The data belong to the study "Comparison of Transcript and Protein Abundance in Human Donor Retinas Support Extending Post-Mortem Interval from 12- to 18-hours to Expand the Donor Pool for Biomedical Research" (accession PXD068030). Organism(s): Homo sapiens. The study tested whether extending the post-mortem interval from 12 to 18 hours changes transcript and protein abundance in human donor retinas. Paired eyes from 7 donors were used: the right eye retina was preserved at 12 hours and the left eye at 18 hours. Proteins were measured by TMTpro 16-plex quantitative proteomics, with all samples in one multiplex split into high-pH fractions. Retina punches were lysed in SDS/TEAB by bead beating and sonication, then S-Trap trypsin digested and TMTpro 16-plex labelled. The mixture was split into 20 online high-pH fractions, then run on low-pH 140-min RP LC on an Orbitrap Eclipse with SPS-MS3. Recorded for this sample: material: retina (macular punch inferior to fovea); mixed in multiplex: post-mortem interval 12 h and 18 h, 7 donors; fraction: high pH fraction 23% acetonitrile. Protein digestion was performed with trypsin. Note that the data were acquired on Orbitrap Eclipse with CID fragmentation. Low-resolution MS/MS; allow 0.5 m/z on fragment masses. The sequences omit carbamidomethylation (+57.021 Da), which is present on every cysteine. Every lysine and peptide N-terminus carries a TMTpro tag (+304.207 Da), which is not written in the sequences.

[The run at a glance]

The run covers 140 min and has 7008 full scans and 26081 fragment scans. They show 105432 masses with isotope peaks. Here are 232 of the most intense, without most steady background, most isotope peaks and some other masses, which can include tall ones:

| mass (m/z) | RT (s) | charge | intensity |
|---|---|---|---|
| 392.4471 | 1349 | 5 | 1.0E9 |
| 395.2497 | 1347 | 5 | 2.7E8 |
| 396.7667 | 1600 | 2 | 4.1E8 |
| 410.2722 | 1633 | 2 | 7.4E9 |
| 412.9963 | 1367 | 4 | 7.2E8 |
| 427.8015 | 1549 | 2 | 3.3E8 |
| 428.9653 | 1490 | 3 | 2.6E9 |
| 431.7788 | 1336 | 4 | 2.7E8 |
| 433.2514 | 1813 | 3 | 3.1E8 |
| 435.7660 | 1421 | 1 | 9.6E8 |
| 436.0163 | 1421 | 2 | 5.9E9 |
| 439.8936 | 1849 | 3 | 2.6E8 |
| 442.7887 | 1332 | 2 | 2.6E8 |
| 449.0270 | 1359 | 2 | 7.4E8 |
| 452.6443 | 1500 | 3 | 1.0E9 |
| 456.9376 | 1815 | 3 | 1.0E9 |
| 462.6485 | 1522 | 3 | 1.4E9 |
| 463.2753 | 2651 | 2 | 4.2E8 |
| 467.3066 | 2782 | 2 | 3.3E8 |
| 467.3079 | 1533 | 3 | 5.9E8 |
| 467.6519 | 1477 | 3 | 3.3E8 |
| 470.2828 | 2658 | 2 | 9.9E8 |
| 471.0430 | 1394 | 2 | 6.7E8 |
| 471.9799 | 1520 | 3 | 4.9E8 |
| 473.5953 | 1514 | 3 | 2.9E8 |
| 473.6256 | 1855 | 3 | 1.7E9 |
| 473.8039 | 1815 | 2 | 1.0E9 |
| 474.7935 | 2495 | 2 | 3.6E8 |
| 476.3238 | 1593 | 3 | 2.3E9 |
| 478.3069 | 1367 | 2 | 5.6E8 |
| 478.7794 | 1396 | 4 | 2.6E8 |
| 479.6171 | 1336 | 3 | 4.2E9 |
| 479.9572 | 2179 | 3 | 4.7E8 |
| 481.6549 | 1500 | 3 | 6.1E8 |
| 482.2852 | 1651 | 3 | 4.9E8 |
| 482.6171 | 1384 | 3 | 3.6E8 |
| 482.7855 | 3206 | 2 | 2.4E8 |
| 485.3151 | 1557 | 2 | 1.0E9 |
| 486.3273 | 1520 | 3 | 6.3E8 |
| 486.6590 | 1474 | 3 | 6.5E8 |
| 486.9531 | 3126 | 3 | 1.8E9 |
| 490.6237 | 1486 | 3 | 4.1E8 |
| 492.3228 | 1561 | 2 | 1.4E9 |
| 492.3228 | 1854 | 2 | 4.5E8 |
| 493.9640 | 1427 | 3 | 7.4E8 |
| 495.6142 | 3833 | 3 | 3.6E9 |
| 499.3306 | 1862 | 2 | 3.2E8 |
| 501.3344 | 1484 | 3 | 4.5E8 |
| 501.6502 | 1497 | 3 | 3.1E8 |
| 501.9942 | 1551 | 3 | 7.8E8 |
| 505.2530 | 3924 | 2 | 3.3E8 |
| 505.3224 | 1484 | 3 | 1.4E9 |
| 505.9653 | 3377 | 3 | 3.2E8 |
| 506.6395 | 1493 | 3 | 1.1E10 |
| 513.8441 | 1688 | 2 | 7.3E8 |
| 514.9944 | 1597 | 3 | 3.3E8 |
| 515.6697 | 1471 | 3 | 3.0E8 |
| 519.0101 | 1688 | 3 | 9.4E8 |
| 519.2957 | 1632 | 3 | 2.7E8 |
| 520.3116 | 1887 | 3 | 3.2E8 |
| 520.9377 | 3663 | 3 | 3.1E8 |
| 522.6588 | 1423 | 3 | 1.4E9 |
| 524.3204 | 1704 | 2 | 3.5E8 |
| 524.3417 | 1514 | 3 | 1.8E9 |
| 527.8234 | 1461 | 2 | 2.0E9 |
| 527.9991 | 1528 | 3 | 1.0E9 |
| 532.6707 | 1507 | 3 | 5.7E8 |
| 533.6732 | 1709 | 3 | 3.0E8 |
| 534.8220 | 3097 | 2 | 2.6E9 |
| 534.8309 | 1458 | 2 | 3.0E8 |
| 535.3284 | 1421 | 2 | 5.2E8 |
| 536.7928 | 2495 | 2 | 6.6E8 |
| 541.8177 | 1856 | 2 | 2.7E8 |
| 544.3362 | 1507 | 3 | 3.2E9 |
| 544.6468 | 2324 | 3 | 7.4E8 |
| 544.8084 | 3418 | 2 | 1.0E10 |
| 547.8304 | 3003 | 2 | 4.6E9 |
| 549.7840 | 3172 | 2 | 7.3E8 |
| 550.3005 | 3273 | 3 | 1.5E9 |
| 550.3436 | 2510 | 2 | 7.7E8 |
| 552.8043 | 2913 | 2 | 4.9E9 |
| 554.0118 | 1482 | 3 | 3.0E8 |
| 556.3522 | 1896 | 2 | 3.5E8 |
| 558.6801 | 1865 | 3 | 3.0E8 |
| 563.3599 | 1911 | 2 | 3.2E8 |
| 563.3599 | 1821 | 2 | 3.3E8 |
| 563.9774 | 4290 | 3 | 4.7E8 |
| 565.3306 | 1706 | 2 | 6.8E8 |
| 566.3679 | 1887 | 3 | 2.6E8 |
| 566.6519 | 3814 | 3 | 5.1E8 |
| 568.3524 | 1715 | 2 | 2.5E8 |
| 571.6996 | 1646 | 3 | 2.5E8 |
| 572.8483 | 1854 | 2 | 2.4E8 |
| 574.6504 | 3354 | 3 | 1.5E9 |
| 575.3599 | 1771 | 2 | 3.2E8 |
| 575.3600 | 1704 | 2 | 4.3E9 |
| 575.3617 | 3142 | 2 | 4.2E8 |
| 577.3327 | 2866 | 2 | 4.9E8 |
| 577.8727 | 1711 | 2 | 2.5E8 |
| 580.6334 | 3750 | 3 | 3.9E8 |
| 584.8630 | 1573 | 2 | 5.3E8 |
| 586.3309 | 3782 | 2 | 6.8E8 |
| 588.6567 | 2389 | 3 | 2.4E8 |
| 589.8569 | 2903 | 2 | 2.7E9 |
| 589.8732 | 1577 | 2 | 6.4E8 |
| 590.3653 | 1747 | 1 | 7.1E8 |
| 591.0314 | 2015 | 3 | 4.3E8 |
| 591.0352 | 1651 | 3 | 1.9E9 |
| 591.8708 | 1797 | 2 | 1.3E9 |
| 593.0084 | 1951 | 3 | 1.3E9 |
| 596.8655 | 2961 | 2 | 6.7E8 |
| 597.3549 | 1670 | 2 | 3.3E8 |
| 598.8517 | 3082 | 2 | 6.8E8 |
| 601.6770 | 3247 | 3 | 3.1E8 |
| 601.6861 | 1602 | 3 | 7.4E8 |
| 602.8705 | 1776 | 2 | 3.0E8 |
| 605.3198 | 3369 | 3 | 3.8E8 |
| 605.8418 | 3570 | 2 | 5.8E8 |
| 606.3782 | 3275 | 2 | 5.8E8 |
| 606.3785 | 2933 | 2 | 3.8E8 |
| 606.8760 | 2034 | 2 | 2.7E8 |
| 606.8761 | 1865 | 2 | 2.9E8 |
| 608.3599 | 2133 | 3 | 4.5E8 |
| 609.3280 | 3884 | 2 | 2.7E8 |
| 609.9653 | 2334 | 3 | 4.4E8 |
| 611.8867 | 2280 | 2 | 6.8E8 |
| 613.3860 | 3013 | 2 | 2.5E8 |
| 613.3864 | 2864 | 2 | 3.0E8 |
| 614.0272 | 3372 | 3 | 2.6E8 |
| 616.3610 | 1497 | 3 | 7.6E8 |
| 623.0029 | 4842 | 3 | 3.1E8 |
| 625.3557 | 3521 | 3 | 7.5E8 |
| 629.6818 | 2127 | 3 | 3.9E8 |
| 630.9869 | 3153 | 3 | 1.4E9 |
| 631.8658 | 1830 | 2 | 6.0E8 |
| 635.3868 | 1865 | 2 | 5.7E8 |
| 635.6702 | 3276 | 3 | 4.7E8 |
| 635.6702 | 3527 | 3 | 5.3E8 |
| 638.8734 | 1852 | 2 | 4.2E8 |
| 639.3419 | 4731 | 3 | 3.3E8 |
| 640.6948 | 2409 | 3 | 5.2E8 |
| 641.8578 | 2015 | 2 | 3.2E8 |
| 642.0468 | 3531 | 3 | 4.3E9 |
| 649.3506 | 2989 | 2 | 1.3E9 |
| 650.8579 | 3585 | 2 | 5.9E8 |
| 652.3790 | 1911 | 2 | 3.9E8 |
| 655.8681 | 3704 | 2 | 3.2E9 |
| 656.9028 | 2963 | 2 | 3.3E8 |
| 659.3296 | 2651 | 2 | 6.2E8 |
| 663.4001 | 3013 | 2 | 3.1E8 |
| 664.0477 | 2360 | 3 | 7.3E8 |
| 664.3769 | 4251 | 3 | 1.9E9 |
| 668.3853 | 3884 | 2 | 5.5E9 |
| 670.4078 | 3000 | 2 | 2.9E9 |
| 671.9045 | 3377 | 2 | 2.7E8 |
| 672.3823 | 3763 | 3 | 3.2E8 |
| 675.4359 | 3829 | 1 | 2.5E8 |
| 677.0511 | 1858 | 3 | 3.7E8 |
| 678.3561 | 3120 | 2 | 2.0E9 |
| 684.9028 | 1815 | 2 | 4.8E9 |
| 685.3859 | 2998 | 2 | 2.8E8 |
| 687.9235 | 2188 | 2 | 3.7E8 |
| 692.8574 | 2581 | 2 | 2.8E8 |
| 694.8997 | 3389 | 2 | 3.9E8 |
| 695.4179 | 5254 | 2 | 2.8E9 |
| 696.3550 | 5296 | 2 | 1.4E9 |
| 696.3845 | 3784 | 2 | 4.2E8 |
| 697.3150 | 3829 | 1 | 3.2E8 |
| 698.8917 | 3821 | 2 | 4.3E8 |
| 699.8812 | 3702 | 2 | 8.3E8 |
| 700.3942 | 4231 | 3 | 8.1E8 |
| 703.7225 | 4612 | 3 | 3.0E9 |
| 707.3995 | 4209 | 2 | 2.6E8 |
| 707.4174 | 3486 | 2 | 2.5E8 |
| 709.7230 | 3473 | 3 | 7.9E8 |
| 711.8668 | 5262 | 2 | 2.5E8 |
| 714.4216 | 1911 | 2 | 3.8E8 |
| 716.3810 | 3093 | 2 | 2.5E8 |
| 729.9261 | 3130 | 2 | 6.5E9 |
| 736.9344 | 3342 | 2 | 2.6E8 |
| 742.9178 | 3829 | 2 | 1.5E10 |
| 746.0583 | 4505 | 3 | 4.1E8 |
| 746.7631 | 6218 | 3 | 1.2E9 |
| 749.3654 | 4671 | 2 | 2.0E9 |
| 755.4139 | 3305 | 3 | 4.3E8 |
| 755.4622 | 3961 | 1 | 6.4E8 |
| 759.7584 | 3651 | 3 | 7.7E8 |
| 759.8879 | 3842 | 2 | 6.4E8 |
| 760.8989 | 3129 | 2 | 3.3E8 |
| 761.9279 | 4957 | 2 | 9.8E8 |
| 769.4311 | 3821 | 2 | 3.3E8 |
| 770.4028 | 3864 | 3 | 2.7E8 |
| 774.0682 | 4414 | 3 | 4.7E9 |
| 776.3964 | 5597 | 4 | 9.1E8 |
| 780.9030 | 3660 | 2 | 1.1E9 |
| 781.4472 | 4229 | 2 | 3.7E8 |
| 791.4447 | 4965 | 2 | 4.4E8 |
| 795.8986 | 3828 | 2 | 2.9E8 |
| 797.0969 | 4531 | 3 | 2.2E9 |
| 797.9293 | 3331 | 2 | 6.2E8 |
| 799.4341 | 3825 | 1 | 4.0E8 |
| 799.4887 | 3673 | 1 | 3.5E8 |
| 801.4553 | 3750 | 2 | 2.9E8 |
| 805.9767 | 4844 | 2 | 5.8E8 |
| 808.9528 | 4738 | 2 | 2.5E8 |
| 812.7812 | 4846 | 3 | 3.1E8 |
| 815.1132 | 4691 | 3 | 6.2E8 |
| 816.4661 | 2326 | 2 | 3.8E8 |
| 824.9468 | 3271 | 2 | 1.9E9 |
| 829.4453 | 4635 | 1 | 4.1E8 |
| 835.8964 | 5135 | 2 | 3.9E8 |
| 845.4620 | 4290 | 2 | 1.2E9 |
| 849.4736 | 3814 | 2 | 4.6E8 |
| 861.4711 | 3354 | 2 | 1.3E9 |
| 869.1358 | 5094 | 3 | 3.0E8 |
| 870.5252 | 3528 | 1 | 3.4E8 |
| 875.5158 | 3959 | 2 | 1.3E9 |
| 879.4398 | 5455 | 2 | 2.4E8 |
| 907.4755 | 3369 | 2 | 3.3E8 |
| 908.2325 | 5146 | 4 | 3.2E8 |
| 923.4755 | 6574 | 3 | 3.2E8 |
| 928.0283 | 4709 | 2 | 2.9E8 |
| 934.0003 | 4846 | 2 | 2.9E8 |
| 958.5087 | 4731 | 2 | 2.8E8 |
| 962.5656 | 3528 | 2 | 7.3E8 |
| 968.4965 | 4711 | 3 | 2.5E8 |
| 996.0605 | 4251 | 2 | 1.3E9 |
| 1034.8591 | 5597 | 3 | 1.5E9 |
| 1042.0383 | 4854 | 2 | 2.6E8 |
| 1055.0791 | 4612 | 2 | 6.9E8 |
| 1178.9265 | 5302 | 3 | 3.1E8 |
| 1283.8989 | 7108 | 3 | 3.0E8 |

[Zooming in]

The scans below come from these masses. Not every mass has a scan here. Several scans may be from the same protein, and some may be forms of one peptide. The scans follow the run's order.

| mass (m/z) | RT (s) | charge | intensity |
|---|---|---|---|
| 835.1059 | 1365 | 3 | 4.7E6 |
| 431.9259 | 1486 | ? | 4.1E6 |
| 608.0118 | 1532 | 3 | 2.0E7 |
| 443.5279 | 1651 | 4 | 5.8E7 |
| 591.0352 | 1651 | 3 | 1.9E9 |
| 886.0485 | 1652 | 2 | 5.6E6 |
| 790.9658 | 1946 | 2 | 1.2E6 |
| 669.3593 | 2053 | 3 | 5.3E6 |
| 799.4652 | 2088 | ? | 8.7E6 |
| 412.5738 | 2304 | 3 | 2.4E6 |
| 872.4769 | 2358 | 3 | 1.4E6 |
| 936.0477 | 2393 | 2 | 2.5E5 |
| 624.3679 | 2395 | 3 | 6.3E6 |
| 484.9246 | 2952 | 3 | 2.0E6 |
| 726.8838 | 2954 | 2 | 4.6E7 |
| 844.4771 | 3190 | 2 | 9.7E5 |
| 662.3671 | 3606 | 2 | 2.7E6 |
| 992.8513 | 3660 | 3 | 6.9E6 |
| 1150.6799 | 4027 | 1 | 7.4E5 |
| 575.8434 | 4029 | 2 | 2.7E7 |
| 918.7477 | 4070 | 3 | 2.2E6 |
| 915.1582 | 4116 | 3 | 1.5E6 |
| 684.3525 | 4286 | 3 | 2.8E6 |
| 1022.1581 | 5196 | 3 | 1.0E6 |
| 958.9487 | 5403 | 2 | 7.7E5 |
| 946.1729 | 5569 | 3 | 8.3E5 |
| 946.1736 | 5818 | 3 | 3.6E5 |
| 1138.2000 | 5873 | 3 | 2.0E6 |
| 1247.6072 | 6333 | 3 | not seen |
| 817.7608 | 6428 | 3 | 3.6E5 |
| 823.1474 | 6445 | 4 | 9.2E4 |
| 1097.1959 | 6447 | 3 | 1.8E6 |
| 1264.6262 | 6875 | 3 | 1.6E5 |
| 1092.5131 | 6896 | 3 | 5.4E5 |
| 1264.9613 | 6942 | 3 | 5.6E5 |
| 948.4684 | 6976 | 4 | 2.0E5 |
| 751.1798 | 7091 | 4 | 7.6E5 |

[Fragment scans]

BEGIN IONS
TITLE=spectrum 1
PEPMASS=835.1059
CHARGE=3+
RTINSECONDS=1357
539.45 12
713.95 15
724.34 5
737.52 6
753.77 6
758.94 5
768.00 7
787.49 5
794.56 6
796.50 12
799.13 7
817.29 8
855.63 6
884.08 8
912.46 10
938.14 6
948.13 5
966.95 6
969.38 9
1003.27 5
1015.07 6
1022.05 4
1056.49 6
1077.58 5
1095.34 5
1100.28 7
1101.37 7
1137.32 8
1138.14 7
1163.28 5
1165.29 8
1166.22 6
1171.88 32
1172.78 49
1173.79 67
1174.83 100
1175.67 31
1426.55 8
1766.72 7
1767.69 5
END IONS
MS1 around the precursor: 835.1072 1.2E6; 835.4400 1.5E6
Candidates:
- KGP(+15.99)P(+15.99)GP(+15.99)P(+15.99)GSSGP(+15.99)P(+15.99)GPAGATGR (0.60)
- KGP(+15.99)P(+15.99)GP(+15.99)P(+15.99)GSSGPP(+15.99)GP(+15.99)AGATGR (0.10)
- another sequence or form (0.30)
The site of the modification is ambiguous.
Source protein: Collagen alpha-4(IV) chain (COL4A4, P53420), if the peptide is right
What each peak is, assuming the first: 539.45 [b5(2+)], 713.95 [y16(2+)], 724.34 [b9(2+)], 737.52 [b1], 758.94 [b10-18(2+)], 768.00 [b10(2+)], 787.49 [b11-18(2+)], 794.56 [b2], 796.50 [b11(2+)], 855.63 [y19(2+)], 884.08 [y20(2+)], 912.46 [y10], 938.14 [b14(2+)], 969.38 [y11], 1022.05 [b16(2+)], 1056.49 [y12], 1077.58 [b5], 1165.29 [b20(2+)], 1172.78 [b6-18], 1426.55 [y16], 1766.72 [y20], 1767.69 [y20 13C]

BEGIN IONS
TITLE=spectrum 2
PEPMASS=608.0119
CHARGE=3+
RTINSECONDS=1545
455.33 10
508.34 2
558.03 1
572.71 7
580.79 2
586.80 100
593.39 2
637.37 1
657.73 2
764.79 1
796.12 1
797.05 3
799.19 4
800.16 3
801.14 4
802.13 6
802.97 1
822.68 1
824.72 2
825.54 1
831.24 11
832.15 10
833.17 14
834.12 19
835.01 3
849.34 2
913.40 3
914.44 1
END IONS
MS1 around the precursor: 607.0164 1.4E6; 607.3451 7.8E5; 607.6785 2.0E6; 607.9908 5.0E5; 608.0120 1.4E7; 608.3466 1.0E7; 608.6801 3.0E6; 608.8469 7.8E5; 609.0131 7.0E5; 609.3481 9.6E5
Candidates:
- GKDM(+15.99)EEGK (0.90)
Source protein: Neural cell adhesion molecule 1 (NCAM1, P13591)
What each peak is: 455.33 [b3(2+)], 913.40 [y5], 914.44 [y5 13C]

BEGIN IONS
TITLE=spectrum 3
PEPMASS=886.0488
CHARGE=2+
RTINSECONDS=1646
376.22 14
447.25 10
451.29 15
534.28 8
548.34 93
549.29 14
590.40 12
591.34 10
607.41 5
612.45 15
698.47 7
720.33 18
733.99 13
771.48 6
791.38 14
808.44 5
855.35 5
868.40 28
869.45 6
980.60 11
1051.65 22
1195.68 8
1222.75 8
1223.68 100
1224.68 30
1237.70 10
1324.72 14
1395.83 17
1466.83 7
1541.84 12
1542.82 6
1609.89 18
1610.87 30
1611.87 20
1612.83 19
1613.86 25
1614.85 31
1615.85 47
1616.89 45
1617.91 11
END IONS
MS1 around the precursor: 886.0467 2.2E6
Candidates:
- AASGEAKPK (0.99)
Source protein: Histone H1.2 (H1-2, P16403) (or a close relative)
What each peak is: 376.22 [b1], 447.25 [b2], 451.29 [y1], 534.28 [b3], 548.34 [y2], 549.29 [y2 13C], 612.45 [b7(2+)], 698.47 [y8(2+)], 720.33 [b5], 791.38 [b6], 980.60 [y3], 1051.65 [y4], 1195.68 [a7], 1223.68 [b7], 1224.68 [b7 13C], 1237.70 [y6], 1324.72 [y7], 1395.83 [y8]

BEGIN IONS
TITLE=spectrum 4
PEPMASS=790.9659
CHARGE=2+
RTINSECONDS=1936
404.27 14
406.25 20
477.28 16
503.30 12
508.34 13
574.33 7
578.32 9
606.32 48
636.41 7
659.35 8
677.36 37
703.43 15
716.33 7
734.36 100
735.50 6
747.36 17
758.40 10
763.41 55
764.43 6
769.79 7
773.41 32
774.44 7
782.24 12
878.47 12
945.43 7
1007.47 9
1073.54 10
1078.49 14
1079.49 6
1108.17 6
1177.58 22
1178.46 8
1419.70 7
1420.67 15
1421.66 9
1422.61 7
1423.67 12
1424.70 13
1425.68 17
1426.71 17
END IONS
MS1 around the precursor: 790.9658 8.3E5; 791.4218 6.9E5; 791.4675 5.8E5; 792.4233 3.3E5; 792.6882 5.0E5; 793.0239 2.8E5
Candidates:
- VVAENQQGK (0.99)
Source protein: Neural cell adhesion molecule 1 (NCAM1, P13591)
What each peak is: 404.27 [b1], 503.30 [b2], 508.34 [y2], 574.33 [b3], 636.41 [y3], 703.43 [b4], 747.36 [y4-17], 782.24 [precursor-18(2+)], 878.47 [y5], 945.43 [b6], 1007.47 [y6], 1073.54 [b7], 1078.49 [y7], 1079.49 [y7 13C], 1177.58 [y8], 1178.46 [y8 13C]

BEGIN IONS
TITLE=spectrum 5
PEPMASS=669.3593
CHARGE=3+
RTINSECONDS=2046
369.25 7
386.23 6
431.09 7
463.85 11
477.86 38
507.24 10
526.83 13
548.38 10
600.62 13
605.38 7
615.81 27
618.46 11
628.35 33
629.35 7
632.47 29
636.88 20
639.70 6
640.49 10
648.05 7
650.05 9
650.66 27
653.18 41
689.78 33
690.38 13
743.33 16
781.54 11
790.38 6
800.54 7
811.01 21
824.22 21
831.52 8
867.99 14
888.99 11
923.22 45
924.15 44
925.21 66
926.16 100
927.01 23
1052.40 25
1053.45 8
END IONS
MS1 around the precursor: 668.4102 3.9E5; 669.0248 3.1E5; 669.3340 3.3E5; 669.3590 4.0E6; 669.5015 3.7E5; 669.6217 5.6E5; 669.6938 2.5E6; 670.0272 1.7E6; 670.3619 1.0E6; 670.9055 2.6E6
Candidates:
- KGCPPDDIENPR (0.99)
Source protein: Integrin beta-1 (ITGB1, P05556)
What each peak is: 386.23 [y3], 477.86 [b3(2+) or y8(2+)], 526.83 [y9(2+)], 628.35 [y5], 629.35 [y5 13C], 632.47 [b6(2+)], 689.78 [b7(2+)], 743.33 [y6], 811.01 [b9(2+)], 867.99 [b10(2+)], 1052.40 [y9], 1053.45 [y9 13C]

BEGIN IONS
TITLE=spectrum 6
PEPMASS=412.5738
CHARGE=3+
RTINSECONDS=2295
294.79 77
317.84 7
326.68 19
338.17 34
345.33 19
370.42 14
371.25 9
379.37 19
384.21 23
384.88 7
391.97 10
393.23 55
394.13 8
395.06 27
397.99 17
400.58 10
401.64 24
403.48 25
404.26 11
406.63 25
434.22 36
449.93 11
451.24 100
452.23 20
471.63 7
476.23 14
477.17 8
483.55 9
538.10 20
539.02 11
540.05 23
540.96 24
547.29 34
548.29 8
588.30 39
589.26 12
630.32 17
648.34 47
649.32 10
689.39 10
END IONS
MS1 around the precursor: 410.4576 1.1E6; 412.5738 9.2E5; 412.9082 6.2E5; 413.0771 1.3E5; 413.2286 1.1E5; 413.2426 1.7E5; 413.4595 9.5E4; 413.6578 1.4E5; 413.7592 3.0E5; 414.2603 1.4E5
Candidates:
- ELTHIYR (0.99)
Source protein: Oxysterol-binding protein 1 (OSBP, P22059)
What each peak is: 294.79 [y4(2+)], 338.17 [y2], 345.33 [y5(2+)], 384.21 [b4-18(2+)], 393.23 [b4(2+)], 401.64 [y6(2+)], 406.63 [precursor-18(3+)], 434.22 [b1], 449.93 [b5(2+)], 451.24 [y3], 452.23 [y3 13C], 547.29 [b2], 548.29 [b2 13C], 588.30 [y4], 589.26 [y4 13C], 630.32 [b3-18], 648.34 [b3], 649.32 [b3 13C], 689.39 [y5]

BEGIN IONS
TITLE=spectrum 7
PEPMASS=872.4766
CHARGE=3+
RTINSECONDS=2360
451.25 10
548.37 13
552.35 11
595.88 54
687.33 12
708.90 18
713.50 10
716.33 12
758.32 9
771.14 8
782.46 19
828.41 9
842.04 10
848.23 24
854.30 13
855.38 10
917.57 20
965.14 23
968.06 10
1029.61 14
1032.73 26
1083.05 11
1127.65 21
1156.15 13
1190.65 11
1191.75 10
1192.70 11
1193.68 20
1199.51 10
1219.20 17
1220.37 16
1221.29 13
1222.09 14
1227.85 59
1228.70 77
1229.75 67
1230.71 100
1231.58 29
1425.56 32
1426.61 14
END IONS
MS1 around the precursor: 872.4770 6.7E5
Candidates:
- GPVEAKPECQETETK (0.99)
Source protein: Neural cell adhesion molecule 1 (NCAM1, P13591)
What each peak is: 451.25 [y1], 552.35 [y2], 595.88 [b6(2+)], 687.33 [b4], 708.90 [b8(2+)], 713.50 [y9(2+)], 758.32 [b5], 782.46 [y4], 917.57 [b11(2+)], 965.14 [y11(2+)], 968.06 [b12(2+)], 1029.61 [y12(2+)], 1032.73 [b13(2+)], 1083.05 [b14(2+)], 1127.65 [y14(2+)], 1190.65 [b6], 1191.75 [b6 13C], 1199.51 [y7], 1425.56 [y9], 1426.61 [y9 13C]

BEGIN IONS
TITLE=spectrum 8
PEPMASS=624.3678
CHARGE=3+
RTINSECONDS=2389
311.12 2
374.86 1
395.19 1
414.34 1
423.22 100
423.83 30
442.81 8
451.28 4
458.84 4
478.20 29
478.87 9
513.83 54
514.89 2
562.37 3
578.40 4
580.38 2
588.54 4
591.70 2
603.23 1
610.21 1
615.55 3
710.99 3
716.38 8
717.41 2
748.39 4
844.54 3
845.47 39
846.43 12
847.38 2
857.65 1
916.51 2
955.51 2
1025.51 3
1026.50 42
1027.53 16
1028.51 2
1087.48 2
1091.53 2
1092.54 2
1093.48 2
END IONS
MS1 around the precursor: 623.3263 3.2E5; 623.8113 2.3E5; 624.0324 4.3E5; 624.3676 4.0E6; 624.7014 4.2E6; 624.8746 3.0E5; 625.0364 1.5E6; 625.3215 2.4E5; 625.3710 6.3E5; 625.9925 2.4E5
Candidates:
- TAPAAPAAAPPAEK (0.90)
Source protein: Histone H1.2 (H1-2, P16403)
What each peak is: 423.22 [y5(2+)], 442.81 [b7(2+)], 451.28 [y1], 458.84 [y6(2+)], 478.20 [b8(2+)], 513.83 [b9(2+)], 578.40 [y9(2+)], 580.38 [y2], 710.99 [b13(2+)], 716.38 [b5], 717.41 [b5 13C], 748.39 [y4], 845.47 [y5], 846.43 [y5 13C], 916.51 [y6], 955.51 [b8], 1026.50 [b9], 1027.53 [b9 13C]

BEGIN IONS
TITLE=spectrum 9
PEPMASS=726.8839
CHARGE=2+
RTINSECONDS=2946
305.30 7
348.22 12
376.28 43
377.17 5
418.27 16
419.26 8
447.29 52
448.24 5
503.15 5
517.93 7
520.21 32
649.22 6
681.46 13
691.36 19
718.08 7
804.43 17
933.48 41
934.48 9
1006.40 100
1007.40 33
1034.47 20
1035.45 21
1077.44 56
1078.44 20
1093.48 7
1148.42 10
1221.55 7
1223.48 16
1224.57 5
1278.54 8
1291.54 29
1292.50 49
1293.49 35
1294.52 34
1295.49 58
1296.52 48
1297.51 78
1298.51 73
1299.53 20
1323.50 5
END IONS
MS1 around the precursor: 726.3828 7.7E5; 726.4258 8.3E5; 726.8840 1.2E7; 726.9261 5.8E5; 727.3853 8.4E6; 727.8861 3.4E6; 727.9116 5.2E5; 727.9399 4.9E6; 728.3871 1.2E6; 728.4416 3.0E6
Candidates:
- AAPFLECQGR (0.99)
Source protein: Collagen alpha-4(IV) chain (COL4A4, P53420)
What each peak is: 348.22 [a1], 376.28 [b1], 377.17 [b1 13C], 447.29 [b2], 448.24 [b2 13C], 503.15 [y4-17], 520.21 [y4], 649.22 [y5], 691.36 [b4], 718.08 [precursor-18(2+)], 804.43 [b5], 933.48 [b6], 934.48 [b6 13C], 1006.40 [y8], 1007.40 [y8 13C], 1077.44 [y9], 1078.44 [y9 13C], 1093.48 [b7], 1221.55 [b8], 1278.54 [b9]

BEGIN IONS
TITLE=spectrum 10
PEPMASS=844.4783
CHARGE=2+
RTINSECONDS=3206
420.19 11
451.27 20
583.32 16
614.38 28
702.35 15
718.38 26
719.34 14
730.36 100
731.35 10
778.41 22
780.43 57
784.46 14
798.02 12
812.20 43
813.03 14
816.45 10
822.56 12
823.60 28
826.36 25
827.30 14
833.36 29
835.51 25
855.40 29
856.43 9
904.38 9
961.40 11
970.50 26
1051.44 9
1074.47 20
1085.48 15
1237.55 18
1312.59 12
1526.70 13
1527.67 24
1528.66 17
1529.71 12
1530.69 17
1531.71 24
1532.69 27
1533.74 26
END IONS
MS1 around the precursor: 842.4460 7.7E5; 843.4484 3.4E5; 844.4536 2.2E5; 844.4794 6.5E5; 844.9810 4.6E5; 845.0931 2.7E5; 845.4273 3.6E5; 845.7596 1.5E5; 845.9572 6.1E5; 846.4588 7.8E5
Candidates:
- ANIDDAGIYK (0.99)
Source protein: Neural cell adhesion molecule 1 (NCAM1, P13591)
What each peak is: 451.27 [y1], 614.38 [y2], 718.38 [b4], 719.34 [b4 13C], 784.46 [y4], 833.36 [b5], 835.51 [precursor-18(2+)], 855.40 [y5], 856.43 [y5 13C], 904.38 [b6], 961.40 [b7], 970.50 [y6], 1074.47 [b8], 1085.48 [y7], 1237.55 [b9], 1312.59 [y9]

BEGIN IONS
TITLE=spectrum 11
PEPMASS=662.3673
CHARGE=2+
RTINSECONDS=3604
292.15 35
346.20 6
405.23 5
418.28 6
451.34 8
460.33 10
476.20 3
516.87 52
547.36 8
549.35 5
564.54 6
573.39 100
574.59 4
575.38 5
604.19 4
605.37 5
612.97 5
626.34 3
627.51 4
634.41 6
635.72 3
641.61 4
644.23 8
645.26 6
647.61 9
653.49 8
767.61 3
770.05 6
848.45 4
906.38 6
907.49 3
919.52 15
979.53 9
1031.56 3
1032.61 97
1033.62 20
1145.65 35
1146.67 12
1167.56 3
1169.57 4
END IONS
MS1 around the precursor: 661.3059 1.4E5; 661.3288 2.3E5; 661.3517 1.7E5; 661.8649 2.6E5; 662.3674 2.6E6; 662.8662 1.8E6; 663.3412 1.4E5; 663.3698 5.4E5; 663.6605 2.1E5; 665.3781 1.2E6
Candidates:
- ITQSNAILC (0.99)
Source protein: Glutathione S-transferase Mu 4 (GSTM4, Q03013) (or a close relative)
What each peak is: 292.15 [y2], 405.23 [y3], 418.28 [b1], 476.20 [y4], 647.61 [b3], 653.49 [precursor-18(2+)], 848.45 [b5], 906.38 [y8], 907.49 [y8 13C], 919.52 [b6], 1032.61 [b7], 1033.62 [b7 13C], 1145.65 [b8], 1146.67 [b8 13C]

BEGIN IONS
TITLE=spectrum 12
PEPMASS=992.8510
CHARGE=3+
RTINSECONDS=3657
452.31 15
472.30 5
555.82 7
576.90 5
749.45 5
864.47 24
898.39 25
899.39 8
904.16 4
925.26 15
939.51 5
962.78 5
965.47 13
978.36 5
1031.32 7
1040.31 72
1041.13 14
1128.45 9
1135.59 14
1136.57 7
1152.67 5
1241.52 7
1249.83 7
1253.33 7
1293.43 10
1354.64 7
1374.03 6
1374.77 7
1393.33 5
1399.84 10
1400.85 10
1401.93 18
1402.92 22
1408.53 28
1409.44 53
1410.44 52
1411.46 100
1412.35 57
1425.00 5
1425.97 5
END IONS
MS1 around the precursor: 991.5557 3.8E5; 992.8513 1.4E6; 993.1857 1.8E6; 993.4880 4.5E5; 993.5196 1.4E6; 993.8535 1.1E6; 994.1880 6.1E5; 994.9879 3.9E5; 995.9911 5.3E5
Candidates:
- SSSCGDTELLGQATLPVGSPSRPLSR (0.90)
Source protein: Phospholipid transfer protein C2CD2L (C2CD2L, O14523)
What each peak is: 472.30 [y4], 576.90 [y11(2+)], 898.39 [b6], 925.26 [y18(2+)], 939.51 [y9-17], 1040.31 [y20(2+)], 1128.45 [b8], 1135.59 [y11-17], 1136.57 [y11-17 13C], 1152.67 [y11], 1241.52 [b9], 1249.83 [y24(2+)], 1253.33 [b22(2+)], 1293.43 [y25(2+)], 1354.64 [b10], 1401.93 [b25(2+)], 1411.46 [b11], 1412.35 [b11 13C]

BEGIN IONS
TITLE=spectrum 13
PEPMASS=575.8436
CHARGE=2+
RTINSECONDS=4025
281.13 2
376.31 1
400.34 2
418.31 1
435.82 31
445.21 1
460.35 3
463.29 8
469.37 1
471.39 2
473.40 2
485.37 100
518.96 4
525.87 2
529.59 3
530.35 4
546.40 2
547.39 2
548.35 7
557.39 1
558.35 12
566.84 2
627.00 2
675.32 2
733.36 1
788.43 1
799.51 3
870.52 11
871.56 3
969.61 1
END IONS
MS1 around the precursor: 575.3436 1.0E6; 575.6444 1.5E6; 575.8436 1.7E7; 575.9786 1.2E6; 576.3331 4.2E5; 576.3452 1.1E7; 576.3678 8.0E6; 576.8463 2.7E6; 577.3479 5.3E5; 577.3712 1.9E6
Candidates:
- LQGPVAVY (0.90)
Source protein: Neural cell adhesion molecule 1 (NCAM1, P13591)
What each peak is: 281.13 [y2], 530.35 [y5-18], 548.35 [y5], 799.51 [b5], 870.52 [b6], 871.56 [b6 13C], 969.61 [b7]

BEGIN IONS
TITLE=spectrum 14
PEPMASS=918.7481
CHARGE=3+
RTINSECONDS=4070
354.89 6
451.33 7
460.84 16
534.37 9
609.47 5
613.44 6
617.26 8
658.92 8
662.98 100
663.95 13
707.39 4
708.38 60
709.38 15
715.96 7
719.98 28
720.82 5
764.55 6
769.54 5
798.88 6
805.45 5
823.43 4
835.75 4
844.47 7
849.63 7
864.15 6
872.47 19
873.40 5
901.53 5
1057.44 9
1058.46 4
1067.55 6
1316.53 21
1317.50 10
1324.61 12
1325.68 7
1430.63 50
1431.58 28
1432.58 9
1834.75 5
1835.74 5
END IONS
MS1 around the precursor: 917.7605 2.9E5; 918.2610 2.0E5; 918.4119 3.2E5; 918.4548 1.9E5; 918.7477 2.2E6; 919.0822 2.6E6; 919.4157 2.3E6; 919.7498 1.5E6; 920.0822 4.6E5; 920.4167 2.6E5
Candidates:
- GCSEGDFCVNPCFPDPCK (0.99)
Source protein: Proton-coupled zinc antiporter SLC30A1 (SLC30A1, Q9Y6M5)
What each peak is: 354.89 [y3(2+)], 451.33 [y1], 460.84 [y5(2+)], 534.37 [y6(2+)], 658.92 [b9(2+)], 662.98 [y8(2+)], 708.38 [y3], 709.38 [y3 13C], 715.96 [b10(2+)], 719.98 [y9(2+)], 764.55 [b11(2+)], 769.54 [y10(2+)], 805.45 [y4-18], 823.43 [y4], 844.47 [b12(2+)], 849.63 [y11(2+)], 1057.44 [b7], 1058.46 [b7 13C], 1067.55 [y6], 1316.53 [b9], 1317.50 [b9 13C], 1324.61 [y8], 1325.68 [y8 13C], 1430.63 [b10], 1431.58 [b10 13C], 1834.75 [b13], 1835.74 [b13 13C]

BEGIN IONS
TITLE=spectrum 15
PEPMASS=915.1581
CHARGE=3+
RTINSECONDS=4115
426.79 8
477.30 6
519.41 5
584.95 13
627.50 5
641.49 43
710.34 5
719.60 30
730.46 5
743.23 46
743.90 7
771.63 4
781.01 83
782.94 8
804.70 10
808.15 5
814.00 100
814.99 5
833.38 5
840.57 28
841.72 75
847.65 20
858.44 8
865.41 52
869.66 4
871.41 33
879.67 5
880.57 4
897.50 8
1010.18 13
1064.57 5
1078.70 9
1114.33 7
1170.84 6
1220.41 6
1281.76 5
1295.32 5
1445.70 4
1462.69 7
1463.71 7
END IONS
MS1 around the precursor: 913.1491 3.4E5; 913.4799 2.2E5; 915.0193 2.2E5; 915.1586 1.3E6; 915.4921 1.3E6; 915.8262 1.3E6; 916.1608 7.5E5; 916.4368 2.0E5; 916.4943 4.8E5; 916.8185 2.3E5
Candidates:
- KDGQMLPGEDEPLHALVTAN (0.99)
Source protein: Splicing factor 1 (SF1, Q15637)
What each peak is: 426.79 [b2(2+)], 519.41 [b4(2+)], 584.95 [b5(2+)], 641.49 [b6(2+)], 719.60 [b14(3+)], 743.23 [b15(3+)], 781.01 [b16(3+)], 782.94 [b9(2+)], 814.00 [b17(3+)], 840.57 [b10(2+)], 847.65 [b18(3+)], 871.41 [b19(3+)], 1010.18 [b13(2+)], 1064.57 [y10], 1078.70 [b14(2+)], 1114.33 [b15(2+)], 1170.84 [b16(2+)], 1220.41 [b17(2+)], 1281.76 [b6], 1445.70 [y14-17], 1462.69 [y14], 1463.71 [y14 13C]

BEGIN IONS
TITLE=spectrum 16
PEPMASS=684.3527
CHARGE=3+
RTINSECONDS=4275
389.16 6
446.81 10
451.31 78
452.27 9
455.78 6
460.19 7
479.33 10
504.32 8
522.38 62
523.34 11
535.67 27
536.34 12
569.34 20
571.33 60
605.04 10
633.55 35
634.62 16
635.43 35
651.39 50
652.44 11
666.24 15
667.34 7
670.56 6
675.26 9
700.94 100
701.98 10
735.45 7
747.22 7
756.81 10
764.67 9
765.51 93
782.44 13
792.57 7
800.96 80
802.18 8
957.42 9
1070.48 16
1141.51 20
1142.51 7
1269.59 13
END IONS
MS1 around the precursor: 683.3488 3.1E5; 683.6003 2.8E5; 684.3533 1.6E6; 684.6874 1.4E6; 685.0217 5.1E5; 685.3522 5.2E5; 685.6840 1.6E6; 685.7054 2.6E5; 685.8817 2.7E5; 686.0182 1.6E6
Candidates:
- EM(+15.99)DNFLAQMEAK (0.99)
Source protein: DnaJ homolog subfamily C member 9 (DNAJC9, Q8WXX5)
What each peak is: 451.31 [y1], 452.27 [y1 13C], 455.78 [y5(2+)], 479.33 [b5(2+)], 504.32 [y2-18], 522.38 [y2], 523.34 [y2 13C], 535.67 [b6(2+)], 571.33 [b7(2+)], 635.43 [b8(2+)], 651.39 [y3], 652.44 [y3 13C], 700.94 [b9(2+)], 756.81 [b10-18(2+) or b10-17(2+)], 765.51 [b10(2+)], 782.44 [y4], 800.96 [b11(2+)], 957.42 [b5], 1070.48 [b6], 1141.51 [b7], 1142.51 [b7 13C], 1269.59 [b8]

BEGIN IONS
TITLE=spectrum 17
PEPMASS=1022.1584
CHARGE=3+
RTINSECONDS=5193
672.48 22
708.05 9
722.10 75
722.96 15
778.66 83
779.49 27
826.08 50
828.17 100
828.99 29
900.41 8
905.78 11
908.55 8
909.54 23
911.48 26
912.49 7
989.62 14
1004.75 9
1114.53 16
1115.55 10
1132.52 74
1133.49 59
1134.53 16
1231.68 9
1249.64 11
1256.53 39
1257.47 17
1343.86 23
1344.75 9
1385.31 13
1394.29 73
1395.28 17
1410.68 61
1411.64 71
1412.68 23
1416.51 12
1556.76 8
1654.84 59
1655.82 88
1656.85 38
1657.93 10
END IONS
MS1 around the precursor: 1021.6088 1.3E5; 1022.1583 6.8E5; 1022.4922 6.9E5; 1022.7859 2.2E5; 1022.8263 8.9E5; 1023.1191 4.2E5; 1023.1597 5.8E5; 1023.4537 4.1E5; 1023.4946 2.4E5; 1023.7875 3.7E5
Candidates:
- LAGYCQACDVLVPSSDSTSQQLTPY (0.60)
- another sequence or form (0.40)
Source protein: Integrator complex subunit 8 (INTS8, Q75QN2), if the peptide is right
What each peak is: 672.48 [b9(2+)], 722.10 [b10(2+)], 778.66 [b11(2+)], 828.17 [b12(2+)], 1410.68 [y13], 1654.84 [b12]

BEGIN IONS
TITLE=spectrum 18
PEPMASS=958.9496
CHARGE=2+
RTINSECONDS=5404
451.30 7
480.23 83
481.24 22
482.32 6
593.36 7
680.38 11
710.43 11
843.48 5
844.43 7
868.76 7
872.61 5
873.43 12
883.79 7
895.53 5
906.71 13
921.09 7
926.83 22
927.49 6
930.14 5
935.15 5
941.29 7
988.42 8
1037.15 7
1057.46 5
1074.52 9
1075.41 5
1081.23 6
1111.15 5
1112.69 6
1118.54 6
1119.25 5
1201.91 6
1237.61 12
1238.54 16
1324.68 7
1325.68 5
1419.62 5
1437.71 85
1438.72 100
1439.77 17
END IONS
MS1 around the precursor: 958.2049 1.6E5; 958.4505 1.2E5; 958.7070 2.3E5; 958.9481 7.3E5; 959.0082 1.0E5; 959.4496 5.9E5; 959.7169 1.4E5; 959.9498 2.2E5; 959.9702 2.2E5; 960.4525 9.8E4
Candidates:
- EDGSFSFYSLPSGGY (0.85)
- another sequence or form (0.15)
Source protein: BOS complex subunit NOMO2 (NOMO2, Q5JPE7) (or a close relative)
What each peak is: 480.23 [y5], 481.24 [y5 13C], 593.36 [y6], 680.38 [y7], 843.48 [y8], 927.49 [b6], 1057.46 [b7-17], 1074.52 [b7], 1075.41 [b7 13C], 1237.61 [b8], 1324.68 [b9], 1325.68 [b9 13C], 1419.62 [b10-18], 1437.71 [b10]

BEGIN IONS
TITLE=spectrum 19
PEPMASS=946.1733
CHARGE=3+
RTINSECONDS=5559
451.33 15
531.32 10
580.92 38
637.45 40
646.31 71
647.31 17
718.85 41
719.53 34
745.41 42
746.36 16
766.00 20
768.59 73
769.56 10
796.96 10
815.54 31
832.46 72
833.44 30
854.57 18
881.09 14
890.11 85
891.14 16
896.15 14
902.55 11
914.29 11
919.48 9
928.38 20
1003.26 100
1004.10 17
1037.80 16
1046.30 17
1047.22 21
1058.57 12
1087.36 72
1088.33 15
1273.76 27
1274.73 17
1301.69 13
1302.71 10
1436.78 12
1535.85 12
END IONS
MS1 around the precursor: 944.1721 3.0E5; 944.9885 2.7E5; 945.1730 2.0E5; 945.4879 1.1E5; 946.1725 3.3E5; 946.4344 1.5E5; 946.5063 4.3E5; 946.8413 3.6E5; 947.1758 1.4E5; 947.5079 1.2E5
Candidates:
- GLAADQTQALYVGDAILSVN(+0.98)GADLR (0.85)
- another sequence or form (0.15)
Source protein: Beta-1-syntrophin (SNTB1, Q13884)
What each peak is: 531.32 [y5], 580.92 [b9(2+)], 637.45 [b10(2+)], 646.31 [y6], 647.31 [y6 13C], 745.41 [y7], 746.36 [y7 13C], 768.59 [b12(2+)], 796.96 [b13(2+)], 832.46 [y8], 833.44 [y8 13C], 854.57 [b14(2+)], 881.09 [b15-18(2+)], 890.11 [b15(2+)], 928.38 [y9-17], 1003.26 [b17(2+)], 1037.80 [b18-18(2+)], 1058.57 [y10], 1087.36 [b19-18(2+)], 1273.76 [b10], 1274.73 [b10 13C], 1301.69 [y13], 1302.71 [y13 13C], 1436.78 [b11], 1535.85 [b12]

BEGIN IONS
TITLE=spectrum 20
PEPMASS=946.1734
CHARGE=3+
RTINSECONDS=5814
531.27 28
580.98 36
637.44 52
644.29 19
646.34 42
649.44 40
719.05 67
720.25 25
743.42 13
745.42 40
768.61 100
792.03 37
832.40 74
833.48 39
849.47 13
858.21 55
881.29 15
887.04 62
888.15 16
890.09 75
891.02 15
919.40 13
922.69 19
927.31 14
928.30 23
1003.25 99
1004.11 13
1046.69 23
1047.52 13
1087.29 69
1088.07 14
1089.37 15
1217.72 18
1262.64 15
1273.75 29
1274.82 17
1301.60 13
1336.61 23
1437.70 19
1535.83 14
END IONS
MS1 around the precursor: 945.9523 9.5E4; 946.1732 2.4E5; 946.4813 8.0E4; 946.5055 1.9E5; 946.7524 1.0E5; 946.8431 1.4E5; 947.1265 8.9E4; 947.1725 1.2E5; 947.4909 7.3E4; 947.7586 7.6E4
Same precursor as scan 19, but 4 min later. The peaks in common include scan 19's b12(2+), b15(2+), b17(2+), y5, y6, y7, y8 and y13.
Candidates:
- GLAADQTQALYVGDAILSVN(+0.98)GADLR (0.90)
Source protein: Beta-1-syntrophin (SNTB1, Q13884)
What each peak is: 531.27 [y5], 580.98 [b9(2+)], 637.44 [b10(2+)], 646.34 [y6], 719.05 [b11(2+)], 745.42 [y7], 768.61 [b12(2+)], 832.40 [y8], 833.48 [y8 13C], 890.09 [b15(2+)], 1003.25 [b17(2+)], 1046.69 [b18(2+)], 1087.29 [b19-18(2+)], 1217.72 [b22(2+)], 1273.75 [b10], 1274.82 [b10 13C], 1301.60 [y13], 1535.83 [b12]

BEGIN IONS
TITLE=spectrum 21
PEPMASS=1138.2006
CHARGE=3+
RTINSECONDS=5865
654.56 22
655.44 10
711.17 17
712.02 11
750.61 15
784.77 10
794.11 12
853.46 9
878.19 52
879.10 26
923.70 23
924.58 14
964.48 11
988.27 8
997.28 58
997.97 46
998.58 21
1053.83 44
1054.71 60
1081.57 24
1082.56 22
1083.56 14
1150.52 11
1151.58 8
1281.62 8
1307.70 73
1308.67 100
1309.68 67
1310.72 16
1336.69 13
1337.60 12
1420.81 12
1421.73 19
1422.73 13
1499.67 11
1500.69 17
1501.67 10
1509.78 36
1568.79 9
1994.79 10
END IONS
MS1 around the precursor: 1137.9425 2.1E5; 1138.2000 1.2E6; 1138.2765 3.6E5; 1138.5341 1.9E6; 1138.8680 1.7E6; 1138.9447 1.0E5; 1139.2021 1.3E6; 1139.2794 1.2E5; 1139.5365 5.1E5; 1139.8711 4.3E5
Candidates:
- VDSDDQWGEYSCVFLPEPMGTANIQLH (0.90)
Source protein: Basigin (BSG, P35613)
What each peak is: 654.56 [y12(2+)], 711.17 [y13(2+)], 750.61 [b10(2+)], 784.77 [y14(2+)], 794.11 [b11(2+)], 853.46 [y8], 923.70 [b13(2+)], 964.48 [b6], 988.27 [b14-18(2+)], 997.28 [b14(2+)], 1053.83 [b15(2+)], 1081.57 [y10], 1150.52 [b7], 1151.58 [b7 13C], 1307.70 [y12], 1308.67 [a9 or b20(2+)], 1336.69 [b9], 1337.60 [b9 13C], 1420.81 [y13], 1499.67 [b10], 1568.79 [b11-18]

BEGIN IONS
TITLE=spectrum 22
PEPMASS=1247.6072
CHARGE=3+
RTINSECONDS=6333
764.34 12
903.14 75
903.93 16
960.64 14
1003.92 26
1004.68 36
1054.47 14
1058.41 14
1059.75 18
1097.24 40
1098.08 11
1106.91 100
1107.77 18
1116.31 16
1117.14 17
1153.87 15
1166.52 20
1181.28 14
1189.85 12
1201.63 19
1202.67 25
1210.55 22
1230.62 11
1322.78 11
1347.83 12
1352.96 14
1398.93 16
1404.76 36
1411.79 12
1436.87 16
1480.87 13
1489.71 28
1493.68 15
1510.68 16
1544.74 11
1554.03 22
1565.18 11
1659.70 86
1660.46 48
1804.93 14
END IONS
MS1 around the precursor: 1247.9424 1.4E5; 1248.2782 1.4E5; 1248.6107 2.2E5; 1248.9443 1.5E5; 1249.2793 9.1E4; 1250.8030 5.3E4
Candidates:
- YDDIENFPLSELM(+15.99)TEISTGVETTANSSTSLR (0.60)
- another sequence or form (0.40)
Source protein: Ral GTPase-activating protein subunit beta (RALGAPB, Q86X10), if the peptide is right
What each peak is: 764.34 [y7], 1054.47 [b6], 1059.75 [b15(2+)], 1106.91 [b16-18(2+)], 1116.31 [b16(2+)], 1166.52 [y11], 1201.63 [b7], 1210.55 [b18(2+)], 1322.78 [y13], 1352.96 [b21(2+)], 1411.79 [b9], 1493.68 [y15-17], 1510.68 [y15]

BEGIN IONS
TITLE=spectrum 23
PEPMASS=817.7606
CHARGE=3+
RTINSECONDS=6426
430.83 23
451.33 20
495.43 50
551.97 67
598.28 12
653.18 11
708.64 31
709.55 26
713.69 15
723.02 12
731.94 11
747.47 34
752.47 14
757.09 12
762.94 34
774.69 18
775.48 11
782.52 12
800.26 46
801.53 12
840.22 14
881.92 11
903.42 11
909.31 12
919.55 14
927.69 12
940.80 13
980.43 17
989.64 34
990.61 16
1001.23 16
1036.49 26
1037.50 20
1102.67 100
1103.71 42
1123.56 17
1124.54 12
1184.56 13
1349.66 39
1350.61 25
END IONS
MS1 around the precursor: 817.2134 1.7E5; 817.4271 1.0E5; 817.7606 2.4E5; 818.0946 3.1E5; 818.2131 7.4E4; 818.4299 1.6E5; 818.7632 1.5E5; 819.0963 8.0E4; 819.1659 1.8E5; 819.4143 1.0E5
Candidates:
- VTLELELPESPVNQDLGM(+15.99)F (0.90)
Source protein: Seipin (BSCL2, Q96G97)
What each peak is: 430.83 [b5(2+)], 495.43 [b6(2+)], 551.97 [b7(2+)], 598.28 [y5], 708.64 [b10(2+)], 747.47 [b4], 757.09 [b11(2+)], 840.22 [y7], 927.69 [b14(2+)], 989.64 [b6], 990.61 [b6 13C], 1036.49 [y9], 1037.50 [y9 13C], 1102.67 [b7], 1103.71 [b7 13C], 1123.56 [y10], 1124.54 [y10 13C], 1349.66 [y12], 1350.61 [y12 13C]

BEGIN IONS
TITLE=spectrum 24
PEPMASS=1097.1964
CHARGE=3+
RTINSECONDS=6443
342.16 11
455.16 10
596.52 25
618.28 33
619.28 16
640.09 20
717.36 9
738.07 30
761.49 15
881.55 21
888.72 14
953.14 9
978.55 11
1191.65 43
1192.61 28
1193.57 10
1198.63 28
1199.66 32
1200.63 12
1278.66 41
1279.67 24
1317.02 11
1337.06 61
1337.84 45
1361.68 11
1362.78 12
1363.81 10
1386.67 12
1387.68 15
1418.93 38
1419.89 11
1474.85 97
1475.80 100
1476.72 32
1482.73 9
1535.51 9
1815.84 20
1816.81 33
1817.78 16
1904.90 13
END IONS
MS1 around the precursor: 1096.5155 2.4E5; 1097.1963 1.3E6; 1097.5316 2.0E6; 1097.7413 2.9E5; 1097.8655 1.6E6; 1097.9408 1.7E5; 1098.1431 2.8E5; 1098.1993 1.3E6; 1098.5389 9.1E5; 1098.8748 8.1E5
Candidates:
- EDVLGCNVSPVPGFQPQDESLVYLCY (0.90)
Source protein: BOS complex subunit NOMO2 (NOMO2, Q5JPE7) (or a close relative)
What each peak is: 342.16 [y2], 455.16 [y3], 596.52 [b8(2+)], 618.28 [y4], 619.28 [y4 13C], 640.09 [b9(2+)], 717.36 [y5], 738.07 [b11(2+)], 761.49 [b4], 888.72 [b14(2+)], 978.55 [b6], 1191.65 [b8], 1192.61 [b8 13C], 1278.66 [b9], 1279.67 [b9 13C], 1337.06 [b22(2+)], 1386.67 [y11], 1474.85 [b24(2+) or b11], 1815.84 [y15]

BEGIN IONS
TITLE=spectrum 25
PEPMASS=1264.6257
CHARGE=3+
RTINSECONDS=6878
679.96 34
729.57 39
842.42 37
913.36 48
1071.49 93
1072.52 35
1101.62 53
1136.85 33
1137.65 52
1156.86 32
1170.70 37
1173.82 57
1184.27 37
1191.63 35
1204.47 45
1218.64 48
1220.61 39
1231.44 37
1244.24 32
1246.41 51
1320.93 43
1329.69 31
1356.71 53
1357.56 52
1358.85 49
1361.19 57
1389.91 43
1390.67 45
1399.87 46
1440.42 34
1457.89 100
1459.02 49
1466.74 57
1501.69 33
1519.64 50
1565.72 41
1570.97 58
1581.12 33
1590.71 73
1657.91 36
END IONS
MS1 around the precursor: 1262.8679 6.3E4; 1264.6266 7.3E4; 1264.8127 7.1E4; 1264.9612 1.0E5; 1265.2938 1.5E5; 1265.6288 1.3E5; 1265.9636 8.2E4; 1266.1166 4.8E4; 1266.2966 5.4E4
Candidates:
- VLVNLSEDALVLSSEEGAAAYNGIGTATN(+0.98)GSFCR via the M+1 peak (0.55)
- another sequence or form (0.45)
Source protein: Beta-1-syntrophin (SNTB1, Q13884), if the peptide is right
What each peak is: 842.42 [y7], 913.36 [y8], 1071.49 [y10], 1072.52 [y10 13C], 1101.62 [b19(2+)], 1218.64 [b21(2+)], 1358.85 [b10], 1361.19 [b24(2+)], 1457.89 [b11], 1459.02 [b11 13C], 1570.97 [b12], 1657.91 [b13]

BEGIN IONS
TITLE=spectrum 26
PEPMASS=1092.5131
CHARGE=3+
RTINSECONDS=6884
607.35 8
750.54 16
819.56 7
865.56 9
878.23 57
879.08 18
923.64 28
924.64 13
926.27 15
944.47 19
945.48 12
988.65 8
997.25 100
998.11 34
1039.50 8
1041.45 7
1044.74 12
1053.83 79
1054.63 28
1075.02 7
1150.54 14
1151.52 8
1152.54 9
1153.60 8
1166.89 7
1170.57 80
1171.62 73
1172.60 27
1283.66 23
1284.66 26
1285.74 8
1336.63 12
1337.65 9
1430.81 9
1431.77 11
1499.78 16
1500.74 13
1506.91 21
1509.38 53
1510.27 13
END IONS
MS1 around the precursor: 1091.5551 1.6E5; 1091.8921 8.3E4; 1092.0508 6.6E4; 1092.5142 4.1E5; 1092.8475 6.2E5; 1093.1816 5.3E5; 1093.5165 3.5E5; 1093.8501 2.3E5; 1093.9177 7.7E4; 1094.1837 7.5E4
Against scan 21, this peptide measures about 137.06 Da lighter. The peaks in common include scan 21's b7, b9, b10(2+), b13(2+), b14(2+) and b15(2+). Shifted by that mass: that scan's y10 to 944.47 (y9 here), y12 to 1170.57 (y11 here), y13 to 1283.66 (y12 here).
Candidates:
- VDSDDQWGEYSCVFLPEPMGTANIQL (0.90)
Source protein: Basigin (BSG, P35613)
What each peak is: 750.54 [b10(2+)], 923.64 [b13(2+)], 944.47 [y9], 945.48 [y9 13C], 997.25 [b14(2+)], 1044.74 [b15-18(2+)], 1053.83 [b15(2+)], 1150.54 [b7], 1151.52 [b7 13C], 1152.54 [y11-18], 1166.89 [b17(2+)], 1170.57 [y11], 1171.62 [y11 13C], 1283.66 [y12], 1336.63 [b9], 1337.65 [b9 13C], 1430.81 [y13], 1499.78 [b10 or b24-18(2+)]

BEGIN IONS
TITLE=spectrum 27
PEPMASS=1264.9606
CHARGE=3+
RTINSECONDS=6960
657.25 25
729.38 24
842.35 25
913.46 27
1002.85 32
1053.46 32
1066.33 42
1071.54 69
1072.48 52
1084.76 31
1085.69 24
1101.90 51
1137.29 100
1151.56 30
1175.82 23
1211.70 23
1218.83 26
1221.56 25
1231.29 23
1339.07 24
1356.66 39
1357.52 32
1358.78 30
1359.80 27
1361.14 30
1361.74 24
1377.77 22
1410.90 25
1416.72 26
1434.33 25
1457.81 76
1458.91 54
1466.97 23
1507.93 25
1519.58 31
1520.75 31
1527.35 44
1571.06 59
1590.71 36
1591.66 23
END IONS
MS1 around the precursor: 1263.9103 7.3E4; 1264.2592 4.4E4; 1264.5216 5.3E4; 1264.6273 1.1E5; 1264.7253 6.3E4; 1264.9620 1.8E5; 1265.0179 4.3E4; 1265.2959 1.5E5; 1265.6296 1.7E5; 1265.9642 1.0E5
Candidates:
- VLVNLSEDALVLSSEEGAAAYNGIGTATN(+0.98)GSFCR via the M+2 peak (0.60)
- another sequence or form (0.40)
Source protein: Beta-1-syntrophin (SNTB1, Q13884), if the peptide is right
What each peak is: 842.35 [y7], 913.46 [y8], 1066.33 [b18(2+)], 1071.54 [y10], 1072.48 [y10 13C], 1101.90 [b19(2+)], 1137.29 [b20(2+)], 1218.83 [b21(2+)], 1358.78 [b10], 1359.80 [b10 13C], 1361.14 [b24(2+)], 1457.81 [b11], 1458.91 [b11 13C], 1571.06 [b12]

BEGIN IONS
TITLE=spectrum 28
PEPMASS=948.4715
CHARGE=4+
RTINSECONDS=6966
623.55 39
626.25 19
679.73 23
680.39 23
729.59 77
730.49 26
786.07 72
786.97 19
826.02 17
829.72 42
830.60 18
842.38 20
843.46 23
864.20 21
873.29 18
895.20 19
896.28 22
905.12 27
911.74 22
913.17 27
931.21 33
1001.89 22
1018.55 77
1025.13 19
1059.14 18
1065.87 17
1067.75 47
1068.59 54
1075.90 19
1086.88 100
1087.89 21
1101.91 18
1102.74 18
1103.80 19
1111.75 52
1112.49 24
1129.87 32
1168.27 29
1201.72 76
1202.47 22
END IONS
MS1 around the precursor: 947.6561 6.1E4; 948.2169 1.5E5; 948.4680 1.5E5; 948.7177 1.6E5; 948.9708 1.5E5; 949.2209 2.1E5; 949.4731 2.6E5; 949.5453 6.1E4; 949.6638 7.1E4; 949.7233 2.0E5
Candidates:
- VLVNLSEDALVLSSEEGAAAYNGIGTATN(+0.98)GSFCR (0.40)
- another sequence or form (0.60)
Source protein: Beta-1-syntrophin (SNTB1, Q13884), if the peptide is right
What each peak is: 626.25 [y5], 842.38 [y7], 843.46 [b5], 895.20 [y18(2+) or y8-18], 896.28 [y8-17], 913.17 [y8], 1065.87 [b18(2+)], 1067.75 [y21(2+)], 1101.91 [b19(2+) or y22-18(2+)]

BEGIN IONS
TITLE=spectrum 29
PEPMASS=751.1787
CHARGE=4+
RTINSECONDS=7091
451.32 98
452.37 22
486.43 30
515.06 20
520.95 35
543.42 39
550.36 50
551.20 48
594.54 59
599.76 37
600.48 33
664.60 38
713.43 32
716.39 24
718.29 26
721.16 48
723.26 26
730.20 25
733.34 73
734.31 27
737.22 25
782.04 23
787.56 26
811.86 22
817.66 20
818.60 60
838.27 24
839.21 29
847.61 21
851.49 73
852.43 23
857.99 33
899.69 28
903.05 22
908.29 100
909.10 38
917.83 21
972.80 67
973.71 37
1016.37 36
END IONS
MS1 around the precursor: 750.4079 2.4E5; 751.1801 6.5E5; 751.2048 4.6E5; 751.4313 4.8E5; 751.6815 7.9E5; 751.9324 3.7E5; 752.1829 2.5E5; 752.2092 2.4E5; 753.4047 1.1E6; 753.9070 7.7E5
Candidates:
- AILAGGLAGGIEICITFPTEYVK (0.90)
Source protein: Tricarboxylate transport protein, mitochondrial (SLC25A1, P53007)
What each peak is: 451.32 [y1], 452.37 [y1 13C], 515.06 [b9(2+)], 520.95 [y6(2+)], 550.36 [y2], 594.54 [y7(2+)], 599.76 [b11(2+)], 664.60 [b12(2+)], 713.43 [y3], 721.16 [b13(2+)], 787.56 [b6], 838.27 [y11(2+)], 857.99 [b15(2+)], 908.29 [b16(2+)], 1016.37 [y15(2+)]

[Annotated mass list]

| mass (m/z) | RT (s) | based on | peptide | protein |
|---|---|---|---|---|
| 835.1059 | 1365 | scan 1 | KGP(+15.99)P(+15.99)GP(+15.99)P(+15.99)GSSGP(+15.99)P(+15.99)GPAGATGR (uncertain) | COL4A4, if the peptide is right |
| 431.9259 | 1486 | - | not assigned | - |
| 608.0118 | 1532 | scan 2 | GKDM(+15.99)EEGK | NCAM1 |
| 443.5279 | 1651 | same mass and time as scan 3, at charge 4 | AASGEAKPK | H1-2 (or a close relative) |
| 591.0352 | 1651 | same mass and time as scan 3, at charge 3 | AASGEAKPK | H1-2 (or a close relative) |
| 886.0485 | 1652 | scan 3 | AASGEAKPK | H1-2 (or a close relative) |
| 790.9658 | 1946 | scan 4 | VVAENQQGK | NCAM1 |
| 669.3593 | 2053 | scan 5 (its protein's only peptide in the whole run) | KGCPPDDIENPR | ITGB1 (rests on one peptide) |
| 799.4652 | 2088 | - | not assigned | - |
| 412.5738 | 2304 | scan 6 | ELTHIYR | OSBP |
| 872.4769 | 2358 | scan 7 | GPVEAKPECQETETK | NCAM1 |
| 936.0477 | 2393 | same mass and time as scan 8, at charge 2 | TAPAAPAAAPPAEK | H1-2 |
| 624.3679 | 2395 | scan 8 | TAPAAPAAAPPAEK | H1-2 |
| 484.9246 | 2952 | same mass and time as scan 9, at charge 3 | AAPFLECQGR | COL4A4 |
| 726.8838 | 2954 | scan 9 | AAPFLECQGR | COL4A4 |
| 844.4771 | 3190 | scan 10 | ANIDDAGIYK | NCAM1 |
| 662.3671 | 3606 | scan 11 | ITQSNAILC | GSTM4 (or a close relative) |
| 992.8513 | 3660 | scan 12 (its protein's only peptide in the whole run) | SSSCGDTELLGQATLPVGSPSRPLSR | C2CD2L (rests on one peptide) |
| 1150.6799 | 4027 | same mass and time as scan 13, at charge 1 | LQGPVAVY | NCAM1 |
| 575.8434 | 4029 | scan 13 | LQGPVAVY | NCAM1 |
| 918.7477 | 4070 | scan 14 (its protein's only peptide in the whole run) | GCSEGDFCVNPCFPDPCK | SLC30A1 (rests on one peptide) |
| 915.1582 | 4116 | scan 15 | KDGQMLPGEDEPLHALVTAN | SF1 |
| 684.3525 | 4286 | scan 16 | EM(+15.99)DNFLAQMEAK | DNAJC9 |
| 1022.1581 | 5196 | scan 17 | LAGYCQACDVLVPSSDSTSQQLTPY (uncertain) | INTS8, if the peptide is right |
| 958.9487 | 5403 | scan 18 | EDGSFSFYSLPSGGY | NOMO2 (or a close relative) |
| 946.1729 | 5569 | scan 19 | GLAADQTQALYVGDAILSVN(+0.98)GADLR | SNTB1 |
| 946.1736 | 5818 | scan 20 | GLAADQTQALYVGDAILSVN(+0.98)GADLR | SNTB1 |
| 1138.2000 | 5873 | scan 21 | VDSDDQWGEYSCVFLPEPMGTANIQLH | BSG |
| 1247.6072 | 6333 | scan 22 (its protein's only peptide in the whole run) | YDDIENFPLSELM(+15.99)TEISTGVETTANSSTSLR (uncertain) | RALGAPB, if the peptide is right (rests on one peptide) |
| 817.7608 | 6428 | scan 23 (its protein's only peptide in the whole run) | VTLELELPESPVNQDLGM(+15.99)F | BSCL2 (rests on one peptide) |
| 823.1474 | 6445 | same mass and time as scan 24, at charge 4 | EDVLGCNVSPVPGFQPQDESLVYLCY | NOMO2 (or a close relative) |
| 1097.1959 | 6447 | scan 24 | EDVLGCNVSPVPGFQPQDESLVYLCY | NOMO2 (or a close relative) |
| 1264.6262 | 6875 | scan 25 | VLVNLSEDALVLSSEEGAAAYNGIGTATN(+0.98)GSFCR via the M+1 peak (uncertain) | SNTB1, if the peptide is right |
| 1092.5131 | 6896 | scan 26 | VDSDDQWGEYSCVFLPEPMGTANIQL | BSG |
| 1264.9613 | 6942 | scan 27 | VLVNLSEDALVLSSEEGAAAYNGIGTATN(+0.98)GSFCR via the M+2 peak (uncertain) | SNTB1, if the peptide is right |
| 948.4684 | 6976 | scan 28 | VLVNLSEDALVLSSEEGAAAYNGIGTATN(+0.98)GSFCR (only a guess) | SNTB1, if the peptide is right |
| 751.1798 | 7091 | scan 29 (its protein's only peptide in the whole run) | AILAGGLAGGIEICITFPTEYVK | SLC25A1 (rests on one peptide) |

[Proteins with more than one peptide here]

- Scans 2, 4, 7, 10 and 13: 5 peptides of Neural cell adhesion molecule 1 (NCAM1, P13591). These scans cover residues 86-95, 418-425, 684-692, 769-776 and 821-835 of its 858 residues.
- Scans 3 and 8: 2 peptides of Histone H1.2 (H1-2, P16403). These scans cover residues 4-17 and 111-119 of its 213 residues. 1 of the peptides could also come from a close relative.
- Scans 18 and 24: 2 peptides of BOS complex subunit NOMO2 (NOMO2, Q5JPE7). These scans cover residues 245-270 and 275-289 of its 1267 residues. Each could also come from a close relative.
- Scans 21 and 26: 2 peptides of Basigin (BSG, P35613). These scans cover residues 192-218 of its 385 residues.